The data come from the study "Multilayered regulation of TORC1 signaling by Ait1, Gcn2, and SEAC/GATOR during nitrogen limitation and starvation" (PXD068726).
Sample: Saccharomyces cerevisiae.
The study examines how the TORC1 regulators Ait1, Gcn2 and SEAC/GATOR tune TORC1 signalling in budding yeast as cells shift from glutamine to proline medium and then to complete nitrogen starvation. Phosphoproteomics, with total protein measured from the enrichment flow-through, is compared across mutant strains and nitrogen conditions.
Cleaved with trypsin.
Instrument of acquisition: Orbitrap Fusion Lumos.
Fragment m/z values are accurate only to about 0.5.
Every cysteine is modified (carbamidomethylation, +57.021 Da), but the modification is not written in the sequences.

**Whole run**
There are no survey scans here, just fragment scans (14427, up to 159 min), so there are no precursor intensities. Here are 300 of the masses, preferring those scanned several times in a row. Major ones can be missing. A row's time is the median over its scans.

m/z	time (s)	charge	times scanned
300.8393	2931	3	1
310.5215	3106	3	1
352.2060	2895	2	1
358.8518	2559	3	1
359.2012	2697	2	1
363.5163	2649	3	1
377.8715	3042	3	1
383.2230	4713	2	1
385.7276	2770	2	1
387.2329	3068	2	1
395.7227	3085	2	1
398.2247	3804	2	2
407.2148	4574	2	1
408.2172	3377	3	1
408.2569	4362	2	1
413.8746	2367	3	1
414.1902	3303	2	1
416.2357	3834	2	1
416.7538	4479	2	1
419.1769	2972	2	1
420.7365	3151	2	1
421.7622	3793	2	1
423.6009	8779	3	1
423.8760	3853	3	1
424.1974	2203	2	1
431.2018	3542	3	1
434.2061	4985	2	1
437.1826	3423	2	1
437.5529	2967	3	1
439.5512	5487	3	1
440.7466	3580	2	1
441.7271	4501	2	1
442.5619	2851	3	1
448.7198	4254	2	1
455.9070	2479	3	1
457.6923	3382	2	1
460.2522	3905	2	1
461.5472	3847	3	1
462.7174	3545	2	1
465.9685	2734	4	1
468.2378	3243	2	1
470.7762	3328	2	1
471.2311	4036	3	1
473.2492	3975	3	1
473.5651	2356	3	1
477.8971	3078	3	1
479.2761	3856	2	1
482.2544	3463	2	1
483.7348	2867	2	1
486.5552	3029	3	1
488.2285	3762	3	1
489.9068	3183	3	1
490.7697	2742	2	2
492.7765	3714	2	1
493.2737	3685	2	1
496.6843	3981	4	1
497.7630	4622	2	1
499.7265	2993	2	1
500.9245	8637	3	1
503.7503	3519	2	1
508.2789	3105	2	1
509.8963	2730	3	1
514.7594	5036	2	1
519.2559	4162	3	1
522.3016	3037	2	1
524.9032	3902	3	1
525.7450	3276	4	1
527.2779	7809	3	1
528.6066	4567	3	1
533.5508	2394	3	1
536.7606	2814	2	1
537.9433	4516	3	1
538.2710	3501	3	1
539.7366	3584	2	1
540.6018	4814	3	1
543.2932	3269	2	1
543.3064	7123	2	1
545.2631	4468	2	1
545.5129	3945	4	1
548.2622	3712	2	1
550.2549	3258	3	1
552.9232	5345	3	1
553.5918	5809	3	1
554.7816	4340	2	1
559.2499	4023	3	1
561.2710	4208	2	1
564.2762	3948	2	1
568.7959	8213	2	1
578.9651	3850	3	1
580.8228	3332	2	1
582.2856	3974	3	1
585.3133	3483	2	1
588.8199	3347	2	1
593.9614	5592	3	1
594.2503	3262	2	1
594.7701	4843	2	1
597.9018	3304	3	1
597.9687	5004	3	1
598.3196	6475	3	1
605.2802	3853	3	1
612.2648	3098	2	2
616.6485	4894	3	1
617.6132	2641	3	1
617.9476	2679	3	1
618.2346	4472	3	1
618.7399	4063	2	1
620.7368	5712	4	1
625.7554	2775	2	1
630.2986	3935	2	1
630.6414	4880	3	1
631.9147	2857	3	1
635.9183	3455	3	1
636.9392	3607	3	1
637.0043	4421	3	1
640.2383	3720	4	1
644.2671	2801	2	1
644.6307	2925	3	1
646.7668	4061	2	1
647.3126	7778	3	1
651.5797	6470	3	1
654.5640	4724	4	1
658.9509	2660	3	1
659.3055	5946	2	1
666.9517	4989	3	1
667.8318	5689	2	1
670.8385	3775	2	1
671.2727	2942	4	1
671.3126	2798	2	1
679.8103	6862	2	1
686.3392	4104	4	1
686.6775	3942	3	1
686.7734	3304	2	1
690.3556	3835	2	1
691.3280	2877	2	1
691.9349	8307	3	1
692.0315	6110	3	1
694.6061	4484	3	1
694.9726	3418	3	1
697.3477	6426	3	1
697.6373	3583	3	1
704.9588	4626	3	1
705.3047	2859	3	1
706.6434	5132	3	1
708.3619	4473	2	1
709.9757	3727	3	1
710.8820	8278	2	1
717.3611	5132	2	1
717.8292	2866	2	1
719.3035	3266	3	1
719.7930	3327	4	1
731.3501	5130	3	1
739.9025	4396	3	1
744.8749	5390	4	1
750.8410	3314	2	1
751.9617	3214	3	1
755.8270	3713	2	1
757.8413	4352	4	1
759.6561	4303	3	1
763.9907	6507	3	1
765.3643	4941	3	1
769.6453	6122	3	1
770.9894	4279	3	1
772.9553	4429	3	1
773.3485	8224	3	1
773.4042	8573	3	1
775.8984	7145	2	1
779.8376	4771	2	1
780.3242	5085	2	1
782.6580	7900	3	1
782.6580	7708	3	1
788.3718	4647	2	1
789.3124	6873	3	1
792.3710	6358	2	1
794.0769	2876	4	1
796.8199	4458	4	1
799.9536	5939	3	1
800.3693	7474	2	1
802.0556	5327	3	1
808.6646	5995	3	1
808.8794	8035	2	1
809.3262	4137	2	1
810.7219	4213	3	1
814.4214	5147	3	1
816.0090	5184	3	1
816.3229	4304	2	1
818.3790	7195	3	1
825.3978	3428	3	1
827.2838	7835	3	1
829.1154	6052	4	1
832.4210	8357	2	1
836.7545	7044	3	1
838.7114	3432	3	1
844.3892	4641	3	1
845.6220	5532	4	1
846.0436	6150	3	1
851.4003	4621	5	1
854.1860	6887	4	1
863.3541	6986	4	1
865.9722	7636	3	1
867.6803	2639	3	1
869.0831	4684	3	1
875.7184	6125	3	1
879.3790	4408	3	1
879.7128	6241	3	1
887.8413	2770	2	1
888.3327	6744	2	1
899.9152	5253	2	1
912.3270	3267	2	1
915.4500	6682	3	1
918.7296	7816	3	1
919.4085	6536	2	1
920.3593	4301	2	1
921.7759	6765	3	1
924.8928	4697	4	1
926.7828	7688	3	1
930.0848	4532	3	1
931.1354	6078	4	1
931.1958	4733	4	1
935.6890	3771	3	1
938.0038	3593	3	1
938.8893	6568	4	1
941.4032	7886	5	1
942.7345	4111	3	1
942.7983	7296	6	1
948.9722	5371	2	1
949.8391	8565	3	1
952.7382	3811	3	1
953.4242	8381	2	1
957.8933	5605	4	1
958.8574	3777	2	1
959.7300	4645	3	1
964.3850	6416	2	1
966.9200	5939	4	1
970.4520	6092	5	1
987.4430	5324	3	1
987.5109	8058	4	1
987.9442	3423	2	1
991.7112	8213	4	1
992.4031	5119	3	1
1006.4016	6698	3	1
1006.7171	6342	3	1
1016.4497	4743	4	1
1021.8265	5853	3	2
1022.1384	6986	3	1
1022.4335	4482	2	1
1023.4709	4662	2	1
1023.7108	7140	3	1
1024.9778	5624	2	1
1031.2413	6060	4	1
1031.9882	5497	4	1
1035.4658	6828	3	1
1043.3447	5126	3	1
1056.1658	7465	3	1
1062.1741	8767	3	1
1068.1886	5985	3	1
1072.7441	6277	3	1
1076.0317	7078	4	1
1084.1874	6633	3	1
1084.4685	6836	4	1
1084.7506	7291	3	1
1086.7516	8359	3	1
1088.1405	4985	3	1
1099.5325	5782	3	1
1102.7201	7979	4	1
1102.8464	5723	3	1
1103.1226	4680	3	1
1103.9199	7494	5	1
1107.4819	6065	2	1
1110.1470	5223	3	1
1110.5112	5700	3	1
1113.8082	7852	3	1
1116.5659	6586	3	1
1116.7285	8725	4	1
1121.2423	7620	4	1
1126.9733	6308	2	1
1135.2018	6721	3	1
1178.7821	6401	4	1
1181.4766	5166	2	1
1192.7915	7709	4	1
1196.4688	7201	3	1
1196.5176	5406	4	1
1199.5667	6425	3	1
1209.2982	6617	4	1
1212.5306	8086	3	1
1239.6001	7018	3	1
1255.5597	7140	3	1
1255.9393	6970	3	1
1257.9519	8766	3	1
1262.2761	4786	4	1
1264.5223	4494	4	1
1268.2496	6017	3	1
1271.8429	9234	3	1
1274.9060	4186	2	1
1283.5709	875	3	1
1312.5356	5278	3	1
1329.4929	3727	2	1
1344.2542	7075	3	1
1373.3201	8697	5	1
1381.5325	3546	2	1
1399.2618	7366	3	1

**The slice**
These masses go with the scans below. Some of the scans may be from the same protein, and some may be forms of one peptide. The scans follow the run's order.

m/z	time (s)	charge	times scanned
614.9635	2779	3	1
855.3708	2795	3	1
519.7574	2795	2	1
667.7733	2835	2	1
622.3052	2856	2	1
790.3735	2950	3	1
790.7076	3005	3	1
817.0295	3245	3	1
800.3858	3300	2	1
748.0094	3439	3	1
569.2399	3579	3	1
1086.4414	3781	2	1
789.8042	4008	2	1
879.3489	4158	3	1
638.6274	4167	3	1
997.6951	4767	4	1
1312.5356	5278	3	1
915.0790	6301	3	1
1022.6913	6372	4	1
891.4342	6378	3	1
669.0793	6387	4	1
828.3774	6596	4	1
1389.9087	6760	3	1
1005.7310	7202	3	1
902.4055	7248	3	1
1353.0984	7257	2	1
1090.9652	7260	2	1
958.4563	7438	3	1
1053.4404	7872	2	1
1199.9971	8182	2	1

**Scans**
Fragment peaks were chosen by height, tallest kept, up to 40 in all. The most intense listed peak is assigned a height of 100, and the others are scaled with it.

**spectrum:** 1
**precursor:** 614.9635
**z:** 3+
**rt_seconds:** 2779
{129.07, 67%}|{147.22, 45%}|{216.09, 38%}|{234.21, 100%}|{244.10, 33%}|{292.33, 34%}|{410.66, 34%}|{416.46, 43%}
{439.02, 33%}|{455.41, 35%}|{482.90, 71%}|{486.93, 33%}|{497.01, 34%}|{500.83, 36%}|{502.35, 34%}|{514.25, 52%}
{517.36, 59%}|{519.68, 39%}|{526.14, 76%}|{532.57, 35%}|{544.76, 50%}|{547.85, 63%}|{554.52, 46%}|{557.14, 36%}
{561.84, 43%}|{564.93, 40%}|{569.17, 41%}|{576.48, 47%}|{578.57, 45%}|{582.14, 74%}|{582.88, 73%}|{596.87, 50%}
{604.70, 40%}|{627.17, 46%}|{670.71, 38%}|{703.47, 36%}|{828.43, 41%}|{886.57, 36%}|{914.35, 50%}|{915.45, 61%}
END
Identified fragments:
129.07  a1 or y1-H2O
147.22  y1
234.21  y2
455.41  b4
526.14  b5
582.14  precursor-H3PO4+++
914.35  b9
Peptide: RQVAATASEKS[+79.9663]DIGDSK (90%)

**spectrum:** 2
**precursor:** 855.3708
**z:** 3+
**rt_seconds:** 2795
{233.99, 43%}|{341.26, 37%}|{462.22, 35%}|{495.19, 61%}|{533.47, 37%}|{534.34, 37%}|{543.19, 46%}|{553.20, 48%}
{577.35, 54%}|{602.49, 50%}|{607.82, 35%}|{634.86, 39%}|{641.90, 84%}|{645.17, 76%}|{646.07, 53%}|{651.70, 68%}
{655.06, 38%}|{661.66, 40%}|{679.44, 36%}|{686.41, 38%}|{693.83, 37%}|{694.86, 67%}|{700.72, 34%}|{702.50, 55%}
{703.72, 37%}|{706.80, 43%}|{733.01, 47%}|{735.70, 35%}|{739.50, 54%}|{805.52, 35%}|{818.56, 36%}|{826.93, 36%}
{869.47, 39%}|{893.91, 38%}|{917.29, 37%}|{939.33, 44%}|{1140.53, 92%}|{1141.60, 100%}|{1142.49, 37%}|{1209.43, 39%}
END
Identified fragments:
233.99  y2
495.19  y5
533.47  b10-H3PO4++ or b16-H3PO4+++
543.19  b5-H3PO4
869.47  y9
1140.53  y12
1209.43  b24++
Peptide: DTTRS[+79.9663]PSHSNSSSPSSSSLSSSSSK (40%) or DTTRSPSHSNSSS[+79.9663]PSSSSLSSSSSK (20%) or DTTRSPS[+79.9663]HSNSSSPSSSSLSSSSSK (5%) or DTT[+79.9663]RSPSHSNSSSPSSSSLSSSSSK (5%) or something else (30%)

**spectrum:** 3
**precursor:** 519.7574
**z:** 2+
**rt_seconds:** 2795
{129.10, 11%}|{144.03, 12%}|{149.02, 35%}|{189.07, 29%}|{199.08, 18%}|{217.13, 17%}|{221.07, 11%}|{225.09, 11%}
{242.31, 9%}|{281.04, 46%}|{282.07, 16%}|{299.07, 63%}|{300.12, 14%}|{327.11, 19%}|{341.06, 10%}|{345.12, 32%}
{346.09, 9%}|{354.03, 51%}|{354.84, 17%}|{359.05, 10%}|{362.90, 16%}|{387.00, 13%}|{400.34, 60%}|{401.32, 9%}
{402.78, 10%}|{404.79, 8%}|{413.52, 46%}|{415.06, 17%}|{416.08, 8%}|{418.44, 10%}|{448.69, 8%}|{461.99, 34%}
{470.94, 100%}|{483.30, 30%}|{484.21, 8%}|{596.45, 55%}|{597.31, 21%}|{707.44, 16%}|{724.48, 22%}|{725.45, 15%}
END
Identified fragments:
129.10  y1-H2O
189.07  a2
199.08  b2-H2O
217.13  b2
242.31  y4-H3PO4++
299.07  y5-H3PO4++
327.11  b3-H2O
345.12  b3
362.90  y6-H3PO4++
400.34  y3
401.32  y3 isotope
413.52  y7-H3PO4++
470.94  precursor-H3PO4++
483.30  y4-H3PO4
484.21  y4-H3PO4 isotope
596.45  y5-H3PO4
597.31  y5-H3PO4 isotope
724.48  y6-H3PO4
Peptide: DTQLT[+79.9663]PRK (90%)

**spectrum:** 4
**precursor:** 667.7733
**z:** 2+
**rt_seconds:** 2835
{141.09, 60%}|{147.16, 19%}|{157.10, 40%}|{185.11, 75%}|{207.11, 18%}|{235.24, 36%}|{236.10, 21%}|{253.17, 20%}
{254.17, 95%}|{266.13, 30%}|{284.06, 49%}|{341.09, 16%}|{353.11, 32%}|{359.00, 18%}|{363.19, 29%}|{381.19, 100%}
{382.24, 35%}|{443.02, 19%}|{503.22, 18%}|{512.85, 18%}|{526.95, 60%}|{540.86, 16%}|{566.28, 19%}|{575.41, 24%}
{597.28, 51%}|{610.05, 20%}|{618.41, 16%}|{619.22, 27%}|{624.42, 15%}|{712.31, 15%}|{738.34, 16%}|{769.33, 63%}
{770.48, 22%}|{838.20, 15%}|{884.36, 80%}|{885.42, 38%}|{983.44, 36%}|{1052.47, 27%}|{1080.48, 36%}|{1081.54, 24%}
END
Identified fragments:
147.16  y1
157.10  a2
185.11  b2
254.17  b3-H3PO4
266.13  y2-H2O
284.06  y2
353.11  b4-H3PO4
363.19  y3-H2O
381.19  y3
382.24  y3 isotope
443.02  y8++
526.95  y10-H3PO4++
566.28  b5
575.41  y11-H3PO4++
597.28  y5
619.22  precursor-H3PO4++
624.42  y11++
712.31  y6
738.34  b7
769.33  y7
770.48  y7 isotope
884.36  y8
885.42  y8 isotope
983.44  y9
1052.47  y10-H3PO4
Peptide: SPS[+79.9663]VDGDSEPHK (99%)

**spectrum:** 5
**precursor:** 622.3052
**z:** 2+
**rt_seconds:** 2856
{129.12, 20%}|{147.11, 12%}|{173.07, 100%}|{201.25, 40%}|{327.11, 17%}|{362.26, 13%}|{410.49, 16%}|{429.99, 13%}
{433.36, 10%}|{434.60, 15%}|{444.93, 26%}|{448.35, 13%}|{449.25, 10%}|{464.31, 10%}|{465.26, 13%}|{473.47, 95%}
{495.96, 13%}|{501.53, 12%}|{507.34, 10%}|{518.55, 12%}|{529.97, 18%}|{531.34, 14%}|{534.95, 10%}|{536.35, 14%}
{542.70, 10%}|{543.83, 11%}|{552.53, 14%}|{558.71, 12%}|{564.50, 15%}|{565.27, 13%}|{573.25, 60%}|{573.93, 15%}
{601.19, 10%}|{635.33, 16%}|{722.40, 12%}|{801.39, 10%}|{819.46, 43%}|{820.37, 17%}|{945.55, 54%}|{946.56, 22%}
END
Identified fragments:
129.12  y1-H2O
147.11  y1
173.07  a2
201.25  b2
327.11  b4-H3PO4
362.26  y3
410.49  y8++
444.93  y9-H3PO4++
449.25  y4
473.47  y10-H3PO4++
529.97  y11-H3PO4++
536.35  y5
573.25  precursor-H3PO4++
635.33  y6
722.40  y7
819.46  y8
820.37  y8 isotope
945.55  y10-H3PO4
946.56  y10-H3PO4 isotope
Peptide: SLGS[+79.9663]PSVSSSKK (99%)

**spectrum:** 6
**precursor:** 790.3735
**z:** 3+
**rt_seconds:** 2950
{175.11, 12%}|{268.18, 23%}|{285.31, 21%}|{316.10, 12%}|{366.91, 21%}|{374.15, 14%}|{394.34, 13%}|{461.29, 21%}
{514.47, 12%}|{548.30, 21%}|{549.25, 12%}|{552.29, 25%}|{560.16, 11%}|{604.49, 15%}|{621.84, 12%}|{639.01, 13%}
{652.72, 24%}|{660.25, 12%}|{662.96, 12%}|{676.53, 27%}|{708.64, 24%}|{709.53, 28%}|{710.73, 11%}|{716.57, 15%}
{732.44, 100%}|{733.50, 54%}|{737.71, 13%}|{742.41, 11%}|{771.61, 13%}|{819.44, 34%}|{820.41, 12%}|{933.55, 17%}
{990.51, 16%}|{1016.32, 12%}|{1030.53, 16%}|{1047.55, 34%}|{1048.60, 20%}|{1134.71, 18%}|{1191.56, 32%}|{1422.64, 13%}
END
Identified fragments:
175.11  y1
268.18  b2-NH3
285.31  b2
366.91  y8++
374.15  y4 or b6++
461.29  y5
548.30  y6
552.29  b5-H3PO4
708.64  b23+++
732.44  y8
733.50  y8 isotope
819.44  y9
820.41  y9 isotope
933.55  y10
990.51  y11
1030.53  y12-NH3
1047.55  y12
1048.60  y12 isotope
1191.56  y14
1422.64  y17
Peptide: KRPTS[+79.9663]PSISGSGSGGNSPSSSAGAR (65%) or KRPT[+79.9663]SPSISGSGSGGNSPSSSAGAR (10%) or KRPTSPS[+79.9663]ISGSGSGGNSPSSSAGAR (5%) or KRPTSPSISGS[+79.9663]GSGGNSPSSSAGAR (5%)

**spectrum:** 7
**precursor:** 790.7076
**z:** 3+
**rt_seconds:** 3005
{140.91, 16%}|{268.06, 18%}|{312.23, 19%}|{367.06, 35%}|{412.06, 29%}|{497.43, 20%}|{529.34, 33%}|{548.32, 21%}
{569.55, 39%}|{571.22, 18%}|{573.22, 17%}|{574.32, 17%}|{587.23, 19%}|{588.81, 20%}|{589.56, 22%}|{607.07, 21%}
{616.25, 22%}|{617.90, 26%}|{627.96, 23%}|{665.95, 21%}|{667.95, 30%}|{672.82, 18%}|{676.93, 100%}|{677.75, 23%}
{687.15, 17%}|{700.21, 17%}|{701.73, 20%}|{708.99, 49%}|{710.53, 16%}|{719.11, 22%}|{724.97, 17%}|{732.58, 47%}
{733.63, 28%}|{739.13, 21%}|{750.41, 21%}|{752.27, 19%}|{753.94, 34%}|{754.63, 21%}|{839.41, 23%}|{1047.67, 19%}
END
Identified fragments:
367.06  y8++
497.43  b10-H3PO4++
548.32  y6
569.55  b12-H3PO4++
708.99  b23+++
719.11  b15++
732.58  y8 or b24+++
1047.67  y12
Peptide: KRPTS[+79.9663]PSISGSGSGGNSPSSSAGAR at M+1 (35%) or KRPTSPSIS[+79.9663]GSGSGGNSPSSSAGAR at M+1 (10%) or KRPTSPSISGSGSGGNS[+79.9663]PSSSAGAR at M+1 (10%) or KRPTSPS[+79.9663]ISGSGSGGNSPSSSAGAR at M+1 (5%) or something else (40%)

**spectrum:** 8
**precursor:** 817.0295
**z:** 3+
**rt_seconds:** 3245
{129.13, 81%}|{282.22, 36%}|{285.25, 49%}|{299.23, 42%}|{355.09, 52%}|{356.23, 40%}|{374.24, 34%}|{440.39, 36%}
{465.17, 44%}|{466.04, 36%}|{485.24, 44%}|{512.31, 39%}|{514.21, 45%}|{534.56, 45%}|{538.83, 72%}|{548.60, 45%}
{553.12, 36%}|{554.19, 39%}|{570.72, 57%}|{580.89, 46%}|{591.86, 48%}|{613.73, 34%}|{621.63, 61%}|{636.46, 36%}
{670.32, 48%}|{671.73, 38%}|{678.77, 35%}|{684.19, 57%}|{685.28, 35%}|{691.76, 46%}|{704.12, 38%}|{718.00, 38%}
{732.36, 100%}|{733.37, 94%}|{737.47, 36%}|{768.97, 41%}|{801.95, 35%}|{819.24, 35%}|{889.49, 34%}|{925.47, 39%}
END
Identified fragments:
285.25  b2
374.24  y4
514.21  b8++
580.89  b11-H3PO4++
732.36  y8
819.24  y9
Peptide: KRPTS[+79.9663]PS[+79.9663]ISGSGSGGNSPSSSAGAR (25%) or KRPT[+79.9663]S[+79.9663]PSISGSGSGGNSPSSSAGAR (10%) or KRPTS[+79.9663]PSIS[+79.9663]GSGSGGNSPSSSAGAR (5%) or KRPTS[+79.9663]PSISGS[+79.9663]GSGGNSPSSSAGAR (5%) or something else (55%)

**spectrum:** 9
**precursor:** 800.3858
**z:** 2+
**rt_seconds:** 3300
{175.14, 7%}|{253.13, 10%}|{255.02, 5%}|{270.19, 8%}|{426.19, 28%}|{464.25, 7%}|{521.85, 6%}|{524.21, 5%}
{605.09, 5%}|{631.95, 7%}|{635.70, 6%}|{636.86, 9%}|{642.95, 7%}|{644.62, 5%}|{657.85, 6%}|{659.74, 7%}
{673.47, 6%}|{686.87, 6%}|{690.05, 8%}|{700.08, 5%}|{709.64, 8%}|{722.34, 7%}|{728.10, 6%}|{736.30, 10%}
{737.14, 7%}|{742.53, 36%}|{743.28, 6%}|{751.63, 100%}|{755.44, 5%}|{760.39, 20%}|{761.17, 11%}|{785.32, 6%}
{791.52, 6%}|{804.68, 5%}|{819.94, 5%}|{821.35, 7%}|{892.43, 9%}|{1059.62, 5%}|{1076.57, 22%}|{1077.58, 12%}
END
Identified fragments:
175.14  y1
253.13  b2-NH3
270.19  b2
426.19  b4-H3PO4
524.21  b4
751.63  precursor-H3PO4++
791.52  precursor-H2O++
821.35  y8
892.43  y9
1076.57  y11
1077.58  y11 isotope
Peptide: LRSS[+79.9663]PSASSSSLANR (80%) or LRS[+79.9663]SPSASSSSLANR (10%)

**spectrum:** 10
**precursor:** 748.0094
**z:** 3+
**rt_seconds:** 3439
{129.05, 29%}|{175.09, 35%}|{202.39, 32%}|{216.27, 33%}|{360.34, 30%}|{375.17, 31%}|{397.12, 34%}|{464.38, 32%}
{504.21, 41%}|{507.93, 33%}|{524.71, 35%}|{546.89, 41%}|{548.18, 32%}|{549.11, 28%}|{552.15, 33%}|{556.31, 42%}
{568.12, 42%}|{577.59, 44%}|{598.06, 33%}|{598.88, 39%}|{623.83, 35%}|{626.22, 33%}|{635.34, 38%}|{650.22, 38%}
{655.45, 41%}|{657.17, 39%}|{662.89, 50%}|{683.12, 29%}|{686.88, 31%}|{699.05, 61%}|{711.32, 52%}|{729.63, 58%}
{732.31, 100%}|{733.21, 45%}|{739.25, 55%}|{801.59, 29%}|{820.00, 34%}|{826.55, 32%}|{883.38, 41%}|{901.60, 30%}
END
Identified fragments:
129.05  a1
175.09  y1
524.71  y12++
548.18  y6
568.12  y13++
598.06  b12++
626.22  b6 or b13++
635.34  y7
662.89  b15-H3PO4++
732.31  y8
733.21  y8 isotope
739.25  b7
883.38  b9
Peptide: RPTSPSISGS[+79.9663]GSGGNSPSSSAGAR at M+1 (35%) or RPTSPSISGSGSGGNS[+79.9663]PSSSAGAR at M+1 (30%) or RPTSPSISGSGS[+79.9663]GGNSPSSSAGAR at M+1 (25%)

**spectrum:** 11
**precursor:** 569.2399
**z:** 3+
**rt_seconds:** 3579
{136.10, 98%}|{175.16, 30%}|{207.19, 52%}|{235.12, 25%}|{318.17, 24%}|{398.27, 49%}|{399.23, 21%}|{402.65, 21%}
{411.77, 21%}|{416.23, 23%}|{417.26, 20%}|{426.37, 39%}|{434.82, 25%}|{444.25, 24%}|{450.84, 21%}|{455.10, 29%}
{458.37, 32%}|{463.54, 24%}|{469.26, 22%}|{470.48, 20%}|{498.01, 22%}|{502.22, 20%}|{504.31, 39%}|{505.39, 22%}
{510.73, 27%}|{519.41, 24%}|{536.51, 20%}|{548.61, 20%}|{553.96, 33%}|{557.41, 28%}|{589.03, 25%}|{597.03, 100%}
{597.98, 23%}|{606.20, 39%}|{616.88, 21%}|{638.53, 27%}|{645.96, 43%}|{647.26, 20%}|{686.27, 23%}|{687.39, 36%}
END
Identified fragments:
136.10  imm Y
175.16  y1
207.19  a2
235.12  b2
318.17  b3-H3PO4
416.23  b3
553.96  y8++
597.03  y10-H3PO4++ or y9++
645.96  y10++
686.27  y5
687.39  y11-H3PO4++
Peptide: AYT[+79.9663]PSPRS[+79.9663]PNYHR (90%) or AYT[+79.9663]PSPRSPNY[+79.9663]HR (5%)

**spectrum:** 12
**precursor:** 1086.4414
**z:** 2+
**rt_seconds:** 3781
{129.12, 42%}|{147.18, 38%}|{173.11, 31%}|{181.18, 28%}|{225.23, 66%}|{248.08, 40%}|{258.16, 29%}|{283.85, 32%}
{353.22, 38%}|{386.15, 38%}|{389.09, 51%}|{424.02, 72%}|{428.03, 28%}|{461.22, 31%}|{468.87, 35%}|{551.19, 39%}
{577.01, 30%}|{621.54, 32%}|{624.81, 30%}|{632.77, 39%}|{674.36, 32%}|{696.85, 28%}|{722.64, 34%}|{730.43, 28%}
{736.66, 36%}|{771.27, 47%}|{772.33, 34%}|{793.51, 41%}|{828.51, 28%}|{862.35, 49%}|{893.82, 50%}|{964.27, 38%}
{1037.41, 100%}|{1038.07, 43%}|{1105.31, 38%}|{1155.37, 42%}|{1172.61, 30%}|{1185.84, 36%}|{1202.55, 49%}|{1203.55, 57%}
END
Identified fragments:
129.12  y1-H2O
147.18  y1
225.23  b2
248.08  y2
353.22  b4
551.19  b6
621.54  y7
793.51  y9
1037.41  precursor-H3PO4++
Peptide: HSAGVVT[+79.9663]CADDVSGDGSGGDTK (40%) or HSAGVVTCADDVS[+79.9663]GDGSGGDTK (35%) or HSAGVVTCADDVSGDGS[+79.9663]GGDTK (15%)

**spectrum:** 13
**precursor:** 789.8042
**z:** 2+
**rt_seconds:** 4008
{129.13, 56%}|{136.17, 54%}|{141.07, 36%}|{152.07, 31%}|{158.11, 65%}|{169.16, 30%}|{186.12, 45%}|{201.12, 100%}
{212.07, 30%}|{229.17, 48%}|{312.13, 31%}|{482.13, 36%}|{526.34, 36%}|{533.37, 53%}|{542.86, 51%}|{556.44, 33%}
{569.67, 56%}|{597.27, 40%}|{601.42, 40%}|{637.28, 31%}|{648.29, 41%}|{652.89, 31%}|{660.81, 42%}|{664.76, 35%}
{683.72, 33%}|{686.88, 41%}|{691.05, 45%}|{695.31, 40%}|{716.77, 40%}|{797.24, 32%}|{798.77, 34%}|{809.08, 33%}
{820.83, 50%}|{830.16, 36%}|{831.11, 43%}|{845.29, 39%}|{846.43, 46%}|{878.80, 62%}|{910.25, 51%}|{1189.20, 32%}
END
Identified fragments:
129.13  y1-H2O
201.12  a2
229.17  b2
482.13  y4
597.27  y5
910.25  y8-H3PO4
Peptide: VEDNLS[+79.9663]EDDSTM[+15.9949]K (98%)

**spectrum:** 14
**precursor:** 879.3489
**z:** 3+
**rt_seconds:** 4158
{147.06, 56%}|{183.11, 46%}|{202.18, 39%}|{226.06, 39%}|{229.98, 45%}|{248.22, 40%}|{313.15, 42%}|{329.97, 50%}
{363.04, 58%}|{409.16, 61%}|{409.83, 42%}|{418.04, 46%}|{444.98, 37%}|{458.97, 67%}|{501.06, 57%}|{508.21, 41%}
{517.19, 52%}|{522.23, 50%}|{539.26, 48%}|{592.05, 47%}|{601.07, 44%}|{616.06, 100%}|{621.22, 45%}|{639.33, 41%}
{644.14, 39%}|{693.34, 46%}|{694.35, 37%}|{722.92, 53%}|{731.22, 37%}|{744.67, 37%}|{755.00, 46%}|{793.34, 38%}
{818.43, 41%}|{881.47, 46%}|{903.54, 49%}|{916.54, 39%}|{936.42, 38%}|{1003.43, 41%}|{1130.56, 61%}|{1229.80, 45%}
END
Identified fragments:
147.06  y1
248.22  y2
363.04  y3
409.16  b7++
508.21  b9++
522.23  b4
621.22  y7
722.92  b13-H3PO4++
793.34  y9
818.43  b8-H3PO4
Peptide: NNRHS[+79.9663]AGVVT[+79.9663]CADDVSGDGSGGDTK (45%) or NNRHS[+79.9663]AGVVTCADDVS[+79.9663]GDGSGGDTK (40%)

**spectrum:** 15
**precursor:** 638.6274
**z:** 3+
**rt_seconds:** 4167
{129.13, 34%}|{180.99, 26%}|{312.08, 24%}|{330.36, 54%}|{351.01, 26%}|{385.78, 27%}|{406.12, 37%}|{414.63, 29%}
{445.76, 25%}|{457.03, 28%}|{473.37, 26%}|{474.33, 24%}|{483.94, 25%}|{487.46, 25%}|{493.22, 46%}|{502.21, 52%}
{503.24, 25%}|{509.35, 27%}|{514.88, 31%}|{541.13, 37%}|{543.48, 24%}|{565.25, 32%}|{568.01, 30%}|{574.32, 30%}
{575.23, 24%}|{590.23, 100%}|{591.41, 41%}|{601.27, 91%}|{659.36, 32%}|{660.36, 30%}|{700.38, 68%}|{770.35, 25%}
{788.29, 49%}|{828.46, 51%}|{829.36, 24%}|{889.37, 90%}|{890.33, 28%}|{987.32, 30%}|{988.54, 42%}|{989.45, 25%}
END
Identified fragments:
330.36  y7-H3PO4++
351.01  b6++
406.12  y4
414.63  b7++
493.22  y5
502.21  b4
514.88  b9++
590.23  y6
591.41  y6 isotope
601.27  b5
659.36  y7-H3PO4
700.38  b6
828.46  b7
829.36  b7 isotope
987.32  y9
Peptide: KEEDVVQVTES[+79.9663]PSSGSR (98%)

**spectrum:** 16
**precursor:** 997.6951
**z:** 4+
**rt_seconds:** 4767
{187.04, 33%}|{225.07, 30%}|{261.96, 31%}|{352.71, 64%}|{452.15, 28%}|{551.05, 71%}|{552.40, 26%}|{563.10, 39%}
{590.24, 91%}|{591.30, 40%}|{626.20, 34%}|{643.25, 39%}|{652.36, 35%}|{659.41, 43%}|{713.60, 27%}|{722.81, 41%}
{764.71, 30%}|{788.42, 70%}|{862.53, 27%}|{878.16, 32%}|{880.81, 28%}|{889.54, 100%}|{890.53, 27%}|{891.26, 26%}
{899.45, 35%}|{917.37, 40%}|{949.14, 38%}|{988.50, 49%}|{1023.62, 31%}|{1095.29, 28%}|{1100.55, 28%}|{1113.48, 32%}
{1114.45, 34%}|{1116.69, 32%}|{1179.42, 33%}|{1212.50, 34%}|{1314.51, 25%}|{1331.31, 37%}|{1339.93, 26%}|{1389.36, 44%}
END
Identified fragments:
225.07  b2
261.96  y2
452.15  b5
590.24  y6
591.30  y6 isotope
652.36  b7
659.41  y7-H3PO4
764.71  b16++ or y14++
788.42  y8-H3PO4
988.50  y10-H3PO4
1095.29  b11-H2O
1100.55  b33-H3PO4+++
1113.48  b11
1179.42  y34+++
1212.50  b12
1314.51  y13-H3PO4
Peptide: HSAGVVTCADDVSGDGSGGDTKKEEDVVQVTES[+79.9663]PSSGSR at M+1 (85%) or something else (15%)

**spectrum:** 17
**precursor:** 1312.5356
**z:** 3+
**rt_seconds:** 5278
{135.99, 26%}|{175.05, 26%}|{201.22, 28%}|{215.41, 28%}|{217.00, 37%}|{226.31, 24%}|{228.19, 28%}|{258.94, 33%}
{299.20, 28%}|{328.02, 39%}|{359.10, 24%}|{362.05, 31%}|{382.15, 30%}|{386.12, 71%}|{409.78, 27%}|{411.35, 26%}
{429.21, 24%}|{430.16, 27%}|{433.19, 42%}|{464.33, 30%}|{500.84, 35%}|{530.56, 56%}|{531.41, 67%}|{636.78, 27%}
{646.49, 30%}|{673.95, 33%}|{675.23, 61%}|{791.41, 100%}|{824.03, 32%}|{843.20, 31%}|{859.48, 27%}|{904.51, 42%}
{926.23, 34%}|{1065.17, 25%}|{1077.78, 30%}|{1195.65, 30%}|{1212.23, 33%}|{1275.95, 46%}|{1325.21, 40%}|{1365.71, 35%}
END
Identified fragments:
135.99  imm Y
217.00  b2
433.19  b4
531.41  y5
1325.21  y24++
Peptide: SEESYYAQNDVGQKGEEEQDGES[+79.9663]GGYEDNEPSISK at M+1 (30%) or SEESYYAQNDVGQKGEEEQDGESGGYEDNEPS[+79.9663]ISK at M+1 (15%) or SEESYYAQNDVGQKGEEEQDGESGGY[+79.9663]EDNEPSISK at M+1 (5%) or SEESYYAQNDVGQKGEEEQDGESGGYEDNEPSIS[+79.9663]K at M+1 (5%) or something else (45%)

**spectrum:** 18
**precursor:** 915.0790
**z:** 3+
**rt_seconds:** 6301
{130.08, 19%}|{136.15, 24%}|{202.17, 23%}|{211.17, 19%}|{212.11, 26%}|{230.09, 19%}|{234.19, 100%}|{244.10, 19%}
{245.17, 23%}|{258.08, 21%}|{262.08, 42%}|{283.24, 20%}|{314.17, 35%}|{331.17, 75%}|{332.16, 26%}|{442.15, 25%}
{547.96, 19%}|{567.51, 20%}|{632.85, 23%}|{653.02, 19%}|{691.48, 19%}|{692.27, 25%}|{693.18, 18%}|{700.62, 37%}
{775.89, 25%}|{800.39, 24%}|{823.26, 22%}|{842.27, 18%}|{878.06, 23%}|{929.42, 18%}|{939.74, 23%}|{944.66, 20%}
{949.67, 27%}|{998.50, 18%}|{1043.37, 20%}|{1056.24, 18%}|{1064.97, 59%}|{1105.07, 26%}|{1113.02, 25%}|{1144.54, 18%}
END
Identified fragments: none made
Peptide: none found

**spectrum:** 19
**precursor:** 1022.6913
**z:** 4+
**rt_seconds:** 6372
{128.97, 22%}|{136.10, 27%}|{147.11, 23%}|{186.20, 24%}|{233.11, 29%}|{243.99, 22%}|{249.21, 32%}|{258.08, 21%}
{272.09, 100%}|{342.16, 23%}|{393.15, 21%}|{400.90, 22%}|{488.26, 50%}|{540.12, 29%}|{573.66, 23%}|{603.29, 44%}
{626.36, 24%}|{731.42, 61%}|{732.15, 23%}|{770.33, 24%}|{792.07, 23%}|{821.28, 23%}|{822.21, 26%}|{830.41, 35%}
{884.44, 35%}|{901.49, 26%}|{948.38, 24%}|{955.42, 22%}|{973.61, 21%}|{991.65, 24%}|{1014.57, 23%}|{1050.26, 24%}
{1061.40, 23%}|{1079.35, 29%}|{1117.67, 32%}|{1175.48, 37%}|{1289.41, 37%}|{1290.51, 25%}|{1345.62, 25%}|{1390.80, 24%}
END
Identified fragments:
136.10  imm Y
249.21  a2
272.09  y2
488.26  y4
603.29  y5
731.42  y6
830.41  y7
1175.48  y10
1289.41  y11
1290.51  y11 isotope
1345.62  b12
Peptide: IYGKPVQEEDADIDNLPS[+79.9663]DEEPYTNDDDVQDSEPR (65%) or IY[+79.9663]GKPVQEEDADIDNLPSDEEPYTNDDDVQDSEPR (10%) or IYGKPVQEEDADIDNLPSDEEPY[+79.9663]TNDDDVQDSEPR (5%) or something else (20%)

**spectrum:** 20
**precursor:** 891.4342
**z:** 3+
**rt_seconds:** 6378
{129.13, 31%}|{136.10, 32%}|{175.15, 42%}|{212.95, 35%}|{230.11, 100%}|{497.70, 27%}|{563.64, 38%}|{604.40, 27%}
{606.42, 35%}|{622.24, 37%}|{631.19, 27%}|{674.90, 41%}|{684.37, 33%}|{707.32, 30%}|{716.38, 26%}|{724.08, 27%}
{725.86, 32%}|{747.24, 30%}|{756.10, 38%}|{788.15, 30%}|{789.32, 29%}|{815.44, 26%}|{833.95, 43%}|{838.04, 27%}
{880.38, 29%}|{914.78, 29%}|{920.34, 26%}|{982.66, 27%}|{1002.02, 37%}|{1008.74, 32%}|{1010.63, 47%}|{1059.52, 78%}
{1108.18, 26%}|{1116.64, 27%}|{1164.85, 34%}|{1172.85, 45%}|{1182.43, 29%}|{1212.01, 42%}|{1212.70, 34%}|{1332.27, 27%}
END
Identified fragments:
175.15  y1
230.11  b2
606.42  y11++
716.38  y6
747.24  y13++
815.44  y7
914.78  y8
920.34  b16-H2O++
1008.74  y17++
1164.85  y20++
Peptide: TQNIVTDNRHDS[+79.9663]PEAVVEIIGER (75%) or TQNIVT[+79.9663]DNRHDSPEAVVEIIGER (15%)

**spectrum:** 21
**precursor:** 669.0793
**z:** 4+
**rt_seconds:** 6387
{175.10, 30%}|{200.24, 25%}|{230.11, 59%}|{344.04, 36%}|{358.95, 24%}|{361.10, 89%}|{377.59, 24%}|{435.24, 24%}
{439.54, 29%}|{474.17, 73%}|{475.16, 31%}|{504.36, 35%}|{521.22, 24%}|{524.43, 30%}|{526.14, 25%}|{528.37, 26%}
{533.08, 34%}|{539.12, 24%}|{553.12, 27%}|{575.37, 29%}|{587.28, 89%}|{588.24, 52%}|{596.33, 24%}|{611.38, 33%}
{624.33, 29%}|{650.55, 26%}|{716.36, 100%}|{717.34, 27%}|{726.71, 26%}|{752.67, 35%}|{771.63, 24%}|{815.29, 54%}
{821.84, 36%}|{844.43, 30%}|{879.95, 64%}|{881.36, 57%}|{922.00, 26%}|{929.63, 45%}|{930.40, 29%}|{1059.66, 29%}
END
Identified fragments:
175.10  y1
230.11  b2
344.04  b3
361.10  y3
474.17  y4
475.16  y4 isotope
539.12  b5-NH3
587.28  y5
596.33  y15+++
716.36  y6
717.34  y6 isotope
815.29  y7
844.43  b14++
879.95  b15++
929.63  b16++
1059.66  y19-H3PO4++
Peptide: TQNIVTDNRHDS[+79.9663]PEAVVEIIGER at M+1 (75%) or TQNIVT[+79.9663]DNRHDSPEAVVEIIGER at M+1 (25%)

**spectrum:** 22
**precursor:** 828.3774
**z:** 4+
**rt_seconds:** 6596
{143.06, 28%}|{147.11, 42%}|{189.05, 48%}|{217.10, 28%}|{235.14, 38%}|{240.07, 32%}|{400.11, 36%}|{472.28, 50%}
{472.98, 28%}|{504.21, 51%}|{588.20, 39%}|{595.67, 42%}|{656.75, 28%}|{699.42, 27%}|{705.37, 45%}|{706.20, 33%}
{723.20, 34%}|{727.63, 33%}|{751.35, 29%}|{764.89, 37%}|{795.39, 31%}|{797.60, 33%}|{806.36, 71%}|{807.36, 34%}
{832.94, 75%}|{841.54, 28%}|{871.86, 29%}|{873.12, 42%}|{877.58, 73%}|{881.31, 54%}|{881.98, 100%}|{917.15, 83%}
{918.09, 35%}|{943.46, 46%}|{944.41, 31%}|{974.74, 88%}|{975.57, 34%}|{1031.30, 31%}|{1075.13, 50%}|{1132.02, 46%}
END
Identified fragments:
147.11  y1
189.05  b2
472.28  y8++
504.21  y4
588.20  b6-H2O or y15+++
705.37  y6
806.36  y7
807.36  y7 isotope
832.94  y14++
881.31  y15++
917.15  y16++
943.46  y8
944.41  y8 isotope
974.74  y17++
1031.30  y18++ or b9-H2O
1132.02  y20++
Peptide: STSTNDFS[+79.9663]ENSLDAPHDQEVIHTSNPFLK (35%) or STS[+79.9663]TNDFSENSLDAPHDQEVIHTSNPFLK (20%) or STSTNDFSENS[+79.9663]LDAPHDQEVIHTSNPFLK (20%) or STST[+79.9663]NDFSENSLDAPHDQEVIHTSNPFLK (15%)

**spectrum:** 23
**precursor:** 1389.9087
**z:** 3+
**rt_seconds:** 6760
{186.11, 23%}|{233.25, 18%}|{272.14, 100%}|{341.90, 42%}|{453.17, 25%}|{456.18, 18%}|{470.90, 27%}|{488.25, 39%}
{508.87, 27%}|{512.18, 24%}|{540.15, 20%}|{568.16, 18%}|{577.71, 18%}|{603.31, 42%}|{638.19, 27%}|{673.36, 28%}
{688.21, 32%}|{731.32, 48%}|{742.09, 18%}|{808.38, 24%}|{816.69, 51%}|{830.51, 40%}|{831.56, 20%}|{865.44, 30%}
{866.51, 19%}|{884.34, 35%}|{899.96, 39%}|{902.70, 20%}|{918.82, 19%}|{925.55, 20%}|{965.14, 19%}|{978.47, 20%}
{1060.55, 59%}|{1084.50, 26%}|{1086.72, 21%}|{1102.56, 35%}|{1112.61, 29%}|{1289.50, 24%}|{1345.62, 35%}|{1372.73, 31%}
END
Identified fragments:
272.14  y2
488.25  y4
603.31  y5
673.36  b12++
731.32  y6
830.51  y7
831.56  y7 isotope
1060.55  y9
1289.50  y11
1345.62  b12
Peptide: IYGKPVQEEDADIDNLPS[+79.9663]DEEPYT[+79.9663]NDDDVQDSEPR (75%) or IY[+79.9663]GKPVQEEDADIDNLPSDEEPYT[+79.9663]NDDDVQDSEPR (5%) or IYGKPVQEEDADIDNLPS[+79.9663]DEEPY[+79.9663]TNDDDVQDSEPR (5%) or something else (15%)

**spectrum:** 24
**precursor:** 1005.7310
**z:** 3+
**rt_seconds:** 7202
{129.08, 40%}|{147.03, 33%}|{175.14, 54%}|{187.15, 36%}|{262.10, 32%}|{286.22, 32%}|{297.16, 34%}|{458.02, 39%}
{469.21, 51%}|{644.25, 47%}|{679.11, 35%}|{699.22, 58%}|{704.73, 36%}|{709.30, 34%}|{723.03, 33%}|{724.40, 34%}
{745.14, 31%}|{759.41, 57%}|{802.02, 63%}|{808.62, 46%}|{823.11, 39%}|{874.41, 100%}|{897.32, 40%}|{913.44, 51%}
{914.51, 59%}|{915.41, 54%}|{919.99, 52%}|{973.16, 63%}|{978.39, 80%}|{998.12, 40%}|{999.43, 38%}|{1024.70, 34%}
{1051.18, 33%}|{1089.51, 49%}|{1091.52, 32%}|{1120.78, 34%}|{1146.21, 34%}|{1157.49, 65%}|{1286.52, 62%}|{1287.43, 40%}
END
Identified fragments:
175.14  y1
469.21  y3
644.25  b5
699.22  y5
759.41  b6 or b13-H3PO4++
808.62  b13++
874.41  b7
913.44  y7
973.16  precursor-H3PO4+++
999.43  precursor-H2O+++
1089.51  b9
1157.49  y9
1286.52  y10
1287.43  y10 isotope
Peptide: WRGEDDDSKDES[+79.9663]DIEEDVDDDFFR at M+1 (70%) or WRGEDDDS[+79.9663]KDESDIEEDVDDDFFR at M+1 (30%)

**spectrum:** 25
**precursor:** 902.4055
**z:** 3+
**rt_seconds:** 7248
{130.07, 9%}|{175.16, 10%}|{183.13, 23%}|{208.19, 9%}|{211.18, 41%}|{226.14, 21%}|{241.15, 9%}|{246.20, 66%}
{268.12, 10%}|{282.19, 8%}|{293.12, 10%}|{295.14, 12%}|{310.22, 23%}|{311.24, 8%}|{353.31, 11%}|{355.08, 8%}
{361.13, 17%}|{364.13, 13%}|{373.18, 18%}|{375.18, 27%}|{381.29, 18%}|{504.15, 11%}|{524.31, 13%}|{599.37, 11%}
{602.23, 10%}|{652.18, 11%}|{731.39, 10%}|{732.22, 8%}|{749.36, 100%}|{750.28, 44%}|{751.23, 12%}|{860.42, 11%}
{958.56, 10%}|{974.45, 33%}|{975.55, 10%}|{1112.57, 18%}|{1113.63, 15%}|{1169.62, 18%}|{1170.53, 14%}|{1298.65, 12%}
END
Identified fragments:
175.16  y1
246.20  y2
268.12  b3
353.31  a4
361.13  y3
375.18  y6++
381.29  b4
524.31  y4
652.18  y5
731.39  y6-H2O
749.36  y6
750.28  y6 isotope
860.42  y7-NH3
958.56  y16-H2O++
974.45  y8
975.55  y8 isotope
Peptide: VAPLVYEEENFEGSS[+79.9663]PQPQYDAR (70%) or VAPLVYEEENFEGS[+79.9663]SPQPQYDAR (15%)

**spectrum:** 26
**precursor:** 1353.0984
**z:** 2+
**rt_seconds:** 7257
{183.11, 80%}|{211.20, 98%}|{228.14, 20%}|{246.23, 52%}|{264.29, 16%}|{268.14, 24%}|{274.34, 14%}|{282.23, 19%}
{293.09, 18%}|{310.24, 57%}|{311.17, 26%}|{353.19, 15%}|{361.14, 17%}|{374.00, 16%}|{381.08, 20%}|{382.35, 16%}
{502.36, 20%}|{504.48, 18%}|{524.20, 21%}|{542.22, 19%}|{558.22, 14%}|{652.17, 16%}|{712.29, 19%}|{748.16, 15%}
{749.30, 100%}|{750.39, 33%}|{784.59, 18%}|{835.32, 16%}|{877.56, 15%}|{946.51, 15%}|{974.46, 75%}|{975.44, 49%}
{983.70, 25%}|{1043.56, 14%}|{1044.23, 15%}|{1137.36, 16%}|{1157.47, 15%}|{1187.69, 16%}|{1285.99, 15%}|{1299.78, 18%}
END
Identified fragments:
228.14  y2-H2O
246.23  y2
268.14  b3
353.19  a4
361.14  y3
381.08  b4
524.20  y4
652.17  y5
749.30  y6
750.39  y6 isotope
877.56  y7
974.46  y8
975.44  y8 isotope
1043.56  y9-H3PO4
Peptide: VAPLVYEEENFEGSS[+79.9663]PQPQYDAR (90%) or VAPLVYEEENFEGS[+79.9663]SPQPQYDAR (10%)

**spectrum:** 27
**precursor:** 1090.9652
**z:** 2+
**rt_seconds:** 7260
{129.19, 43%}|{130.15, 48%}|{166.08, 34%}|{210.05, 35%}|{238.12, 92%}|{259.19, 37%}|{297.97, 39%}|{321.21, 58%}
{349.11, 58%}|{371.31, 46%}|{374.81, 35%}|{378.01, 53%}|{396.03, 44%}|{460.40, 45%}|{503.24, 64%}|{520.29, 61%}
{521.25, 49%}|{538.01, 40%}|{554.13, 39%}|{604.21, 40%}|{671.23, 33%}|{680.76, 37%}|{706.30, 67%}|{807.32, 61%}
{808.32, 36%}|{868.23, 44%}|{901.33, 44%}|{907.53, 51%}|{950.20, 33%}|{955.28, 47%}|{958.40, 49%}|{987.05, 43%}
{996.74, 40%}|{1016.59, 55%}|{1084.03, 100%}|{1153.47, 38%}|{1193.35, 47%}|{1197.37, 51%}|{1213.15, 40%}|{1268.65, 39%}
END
Identified fragments:
520.29  y5
706.30  y7
807.32  y8
808.32  y8 isotope
907.53  y17++
1197.37  y11
1268.65  y12
Peptide: EAS[+79.9663]PATEFANEFTGENSTAK (85%) or EASPAT[+79.9663]EFANEFTGENSTAK (5%)

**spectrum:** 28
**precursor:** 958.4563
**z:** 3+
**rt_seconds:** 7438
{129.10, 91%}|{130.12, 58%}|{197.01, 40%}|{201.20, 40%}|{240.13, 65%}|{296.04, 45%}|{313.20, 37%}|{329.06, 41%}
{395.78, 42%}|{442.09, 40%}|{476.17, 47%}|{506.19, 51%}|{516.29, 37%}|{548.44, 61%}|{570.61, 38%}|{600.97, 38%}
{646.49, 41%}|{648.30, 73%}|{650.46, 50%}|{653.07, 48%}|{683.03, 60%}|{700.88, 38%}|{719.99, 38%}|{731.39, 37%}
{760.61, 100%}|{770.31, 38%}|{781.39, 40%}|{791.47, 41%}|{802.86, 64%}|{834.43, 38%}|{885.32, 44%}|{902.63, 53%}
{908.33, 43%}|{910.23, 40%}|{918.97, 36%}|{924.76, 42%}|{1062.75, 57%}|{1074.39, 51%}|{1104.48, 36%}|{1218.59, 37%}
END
Identified fragments: none made
Peptide: unassigned

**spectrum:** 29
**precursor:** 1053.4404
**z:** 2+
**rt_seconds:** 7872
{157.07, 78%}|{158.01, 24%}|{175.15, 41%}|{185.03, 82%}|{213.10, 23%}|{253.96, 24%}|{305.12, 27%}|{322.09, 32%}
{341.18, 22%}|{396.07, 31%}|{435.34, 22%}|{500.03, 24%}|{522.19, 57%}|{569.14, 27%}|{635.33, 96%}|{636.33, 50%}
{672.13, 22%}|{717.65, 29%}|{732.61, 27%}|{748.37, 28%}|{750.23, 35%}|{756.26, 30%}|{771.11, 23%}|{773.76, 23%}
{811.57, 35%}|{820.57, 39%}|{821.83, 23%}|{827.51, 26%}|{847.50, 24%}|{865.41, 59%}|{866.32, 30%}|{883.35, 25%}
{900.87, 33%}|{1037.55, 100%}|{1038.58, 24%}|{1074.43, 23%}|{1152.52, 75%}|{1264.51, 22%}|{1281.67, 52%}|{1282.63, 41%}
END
Identified fragments:
157.07  a2 or y1-H2O
175.15  y1
185.03  b2
305.12  y2-NH3
322.09  y2
435.34  y3
522.19  y4
635.33  y5
636.33  y5 isotope
750.23  y6
865.41  y7
866.32  y7 isotope
1037.55  y9
1038.58  y9 isotope
1152.52  y10
1264.51  y11-NH3
1281.67  y11
1282.63  y11 isotope
Peptide: ALENT[+79.9663]SEEDGDDDLSLFR (55%) or ALENTS[+79.9663]EEDGDDDLSLFR (45%)

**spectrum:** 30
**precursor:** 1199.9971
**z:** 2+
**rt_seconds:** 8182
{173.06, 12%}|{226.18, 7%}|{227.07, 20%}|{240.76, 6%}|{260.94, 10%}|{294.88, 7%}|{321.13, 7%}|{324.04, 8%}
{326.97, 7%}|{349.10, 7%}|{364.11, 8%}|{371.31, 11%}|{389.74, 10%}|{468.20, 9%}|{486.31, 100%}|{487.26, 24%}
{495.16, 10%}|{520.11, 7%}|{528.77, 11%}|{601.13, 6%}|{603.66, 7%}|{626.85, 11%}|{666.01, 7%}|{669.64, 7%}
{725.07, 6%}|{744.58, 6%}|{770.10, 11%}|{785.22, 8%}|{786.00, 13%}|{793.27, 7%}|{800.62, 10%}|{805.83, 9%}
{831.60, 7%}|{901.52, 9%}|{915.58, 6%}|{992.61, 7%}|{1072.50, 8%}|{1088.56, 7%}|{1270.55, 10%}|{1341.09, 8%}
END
Identified fragments:
173.06  b2
371.31  y3-H2O
468.20  y4-H2O
486.31  y4
487.26  y4 isotope
601.13  y5
805.83  y13-H3PO4++
901.52  b9-H2O
Peptide: TASSNDDDLIFECYS[+79.9663]DPELK (70%) or TASSNDDDLIFECY[+79.9663]SDPELK (5%) or TASS[+79.9663]NDDDLIFECYSDPELK (5%) or something else (20%)

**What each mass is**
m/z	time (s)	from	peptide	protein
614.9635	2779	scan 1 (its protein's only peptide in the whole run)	RQVAATASEKS[+79.9663]DIGDSK	IES2 (rests on one peptide)
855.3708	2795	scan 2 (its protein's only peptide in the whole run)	DTTRS[+79.9663]PSHSNSSSPSSSSLSSSSSK (only a guess)	RCO1, if the peptide is right (rests on one peptide)
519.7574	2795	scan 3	DTQLT[+79.9663]PRK	PCT1
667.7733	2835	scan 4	SPS[+79.9663]VDGDSEPHK	PUT4
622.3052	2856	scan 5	SLGS[+79.9663]PSVSSSKK	PTK2
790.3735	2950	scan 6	KRPTS[+79.9663]PSISGSGSGGNSPSSSAGAR (site uncertain)	PTK2
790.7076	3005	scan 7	KRPTS[+79.9663]PSISGSGSGGNSPSSSAGAR at M+1 (only a guess)	PTK2, if the peptide is right
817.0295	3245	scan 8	KRPTS[+79.9663]PS[+79.9663]ISGSGSGGNSPSSSAGAR (only a guess)	PTK2, if the peptide is right
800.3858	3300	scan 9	LRSS[+79.9663]PSASSSSLANR (site uncertain)	MRL1
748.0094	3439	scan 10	RPTSPSISGS[+79.9663]GSGGNSPSSSAGAR at M+1 (site uncertain)	PTK2
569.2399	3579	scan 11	AYT[+79.9663]PSPRS[+79.9663]PNYHR (site uncertain)	ASH1
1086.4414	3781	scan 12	HSAGVVT[+79.9663]CADDVSGDGSGGDTK (site uncertain)	PUT4
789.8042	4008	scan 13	VEDNLS[+79.9663]EDDSTM[+15.9949]K	PTK2
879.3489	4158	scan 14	NNRHS[+79.9663]AGVVT[+79.9663]CADDVSGDGSGGDTK (site uncertain)	PUT4
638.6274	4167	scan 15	KEEDVVQVTES[+79.9663]PSSGSR	PUT4
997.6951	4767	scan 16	HSAGVVTCADDVSGDGSGGDTKKEEDVVQVTES[+79.9663]PSSGSR at M+1	PUT4
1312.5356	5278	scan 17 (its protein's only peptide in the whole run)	SEESYYAQNDVGQKGEEEQDGES[+79.9663]GGYEDNEPSISK at M+1 (only a guess)	IES2, if the peptide is right (rests on one peptide)
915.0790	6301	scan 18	unknown	-
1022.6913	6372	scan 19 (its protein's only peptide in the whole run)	IYGKPVQEEDADIDNLPS[+79.9663]DEEPYTNDDDVQDSEPR (site uncertain)	BMS1 (rests on one peptide)
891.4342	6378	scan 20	TQNIVTDNRHDS[+79.9663]PEAVVEIIGER (site uncertain)	SLX8
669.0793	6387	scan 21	TQNIVTDNRHDS[+79.9663]PEAVVEIIGER at M+1 (site uncertain)	SLX8
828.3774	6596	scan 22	STSTNDFS[+79.9663]ENSLDAPHDQEVIHTSNPFLK (site uncertain)	PTK2
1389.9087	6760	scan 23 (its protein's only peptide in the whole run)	IYGKPVQEEDADIDNLPS[+79.9663]DEEPYT[+79.9663]NDDDVQDSEPR (site uncertain)	BMS1 (rests on one peptide)
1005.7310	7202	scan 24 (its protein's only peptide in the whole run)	WRGEDDDSKDES[+79.9663]DIEEDVDDDFFR at M+1 (site uncertain)	BMS1 (rests on one peptide)
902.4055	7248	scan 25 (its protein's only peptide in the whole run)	VAPLVYEEENFEGSS[+79.9663]PQPQYDAR (site uncertain)	PIN2 (rests on one peptide)
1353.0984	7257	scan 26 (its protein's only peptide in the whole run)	VAPLVYEEENFEGSS[+79.9663]PQPQYDAR (site uncertain)	PIN2 (rests on one peptide)
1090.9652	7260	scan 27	EAS[+79.9663]PATEFANEFTGENSTAK (site uncertain)	PCT1
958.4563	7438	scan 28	unknown	-
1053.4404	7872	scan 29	ALENT[+79.9663]SEEDGDDDLSLFR (site uncertain)	SLX8
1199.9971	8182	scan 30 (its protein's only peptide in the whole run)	TASSNDDDLIFECYS[+79.9663]DPELK (site uncertain)	YGR111W (rests on one peptide)

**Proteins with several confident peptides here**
- Scans 3 and 27: 2 peptides of Choline-phosphate cytidylyltransferase (PCT1, P13259). These scans cover residues 55-62 and 344-363 of its 424 residues.
- Scans 4, 12, 14, 15 and 16: 5 peptides of Proline-specific permease (PUT4, P15380). These scans cover residues 10-51 and 94-105 of its 627 residues.
- Scans 5, 6, 10, 13 and 22: 5 peptides of Serine/threonine-protein kinase PTK2/STK2 (PTK2, P47116). These scans cover residues 53-77, 585-613, 706-718 and 781-792 of its 818 residues. Scans 7 and 8 may belong here too.
- Scans 19, 23 and 24: 2 peptides of Ribosome biogenesis protein BMS1 (BMS1, Q08965). These scans cover residues 461-495 and 567-590 of its 1183 residues.
- Scans 20, 21 and 29: 2 peptides of E3 ubiquitin-protein ligase complex SLX5-SLX8 subunit SLX8 (SLX8, P40072). These scans cover residues 39-79 of its 274 residues.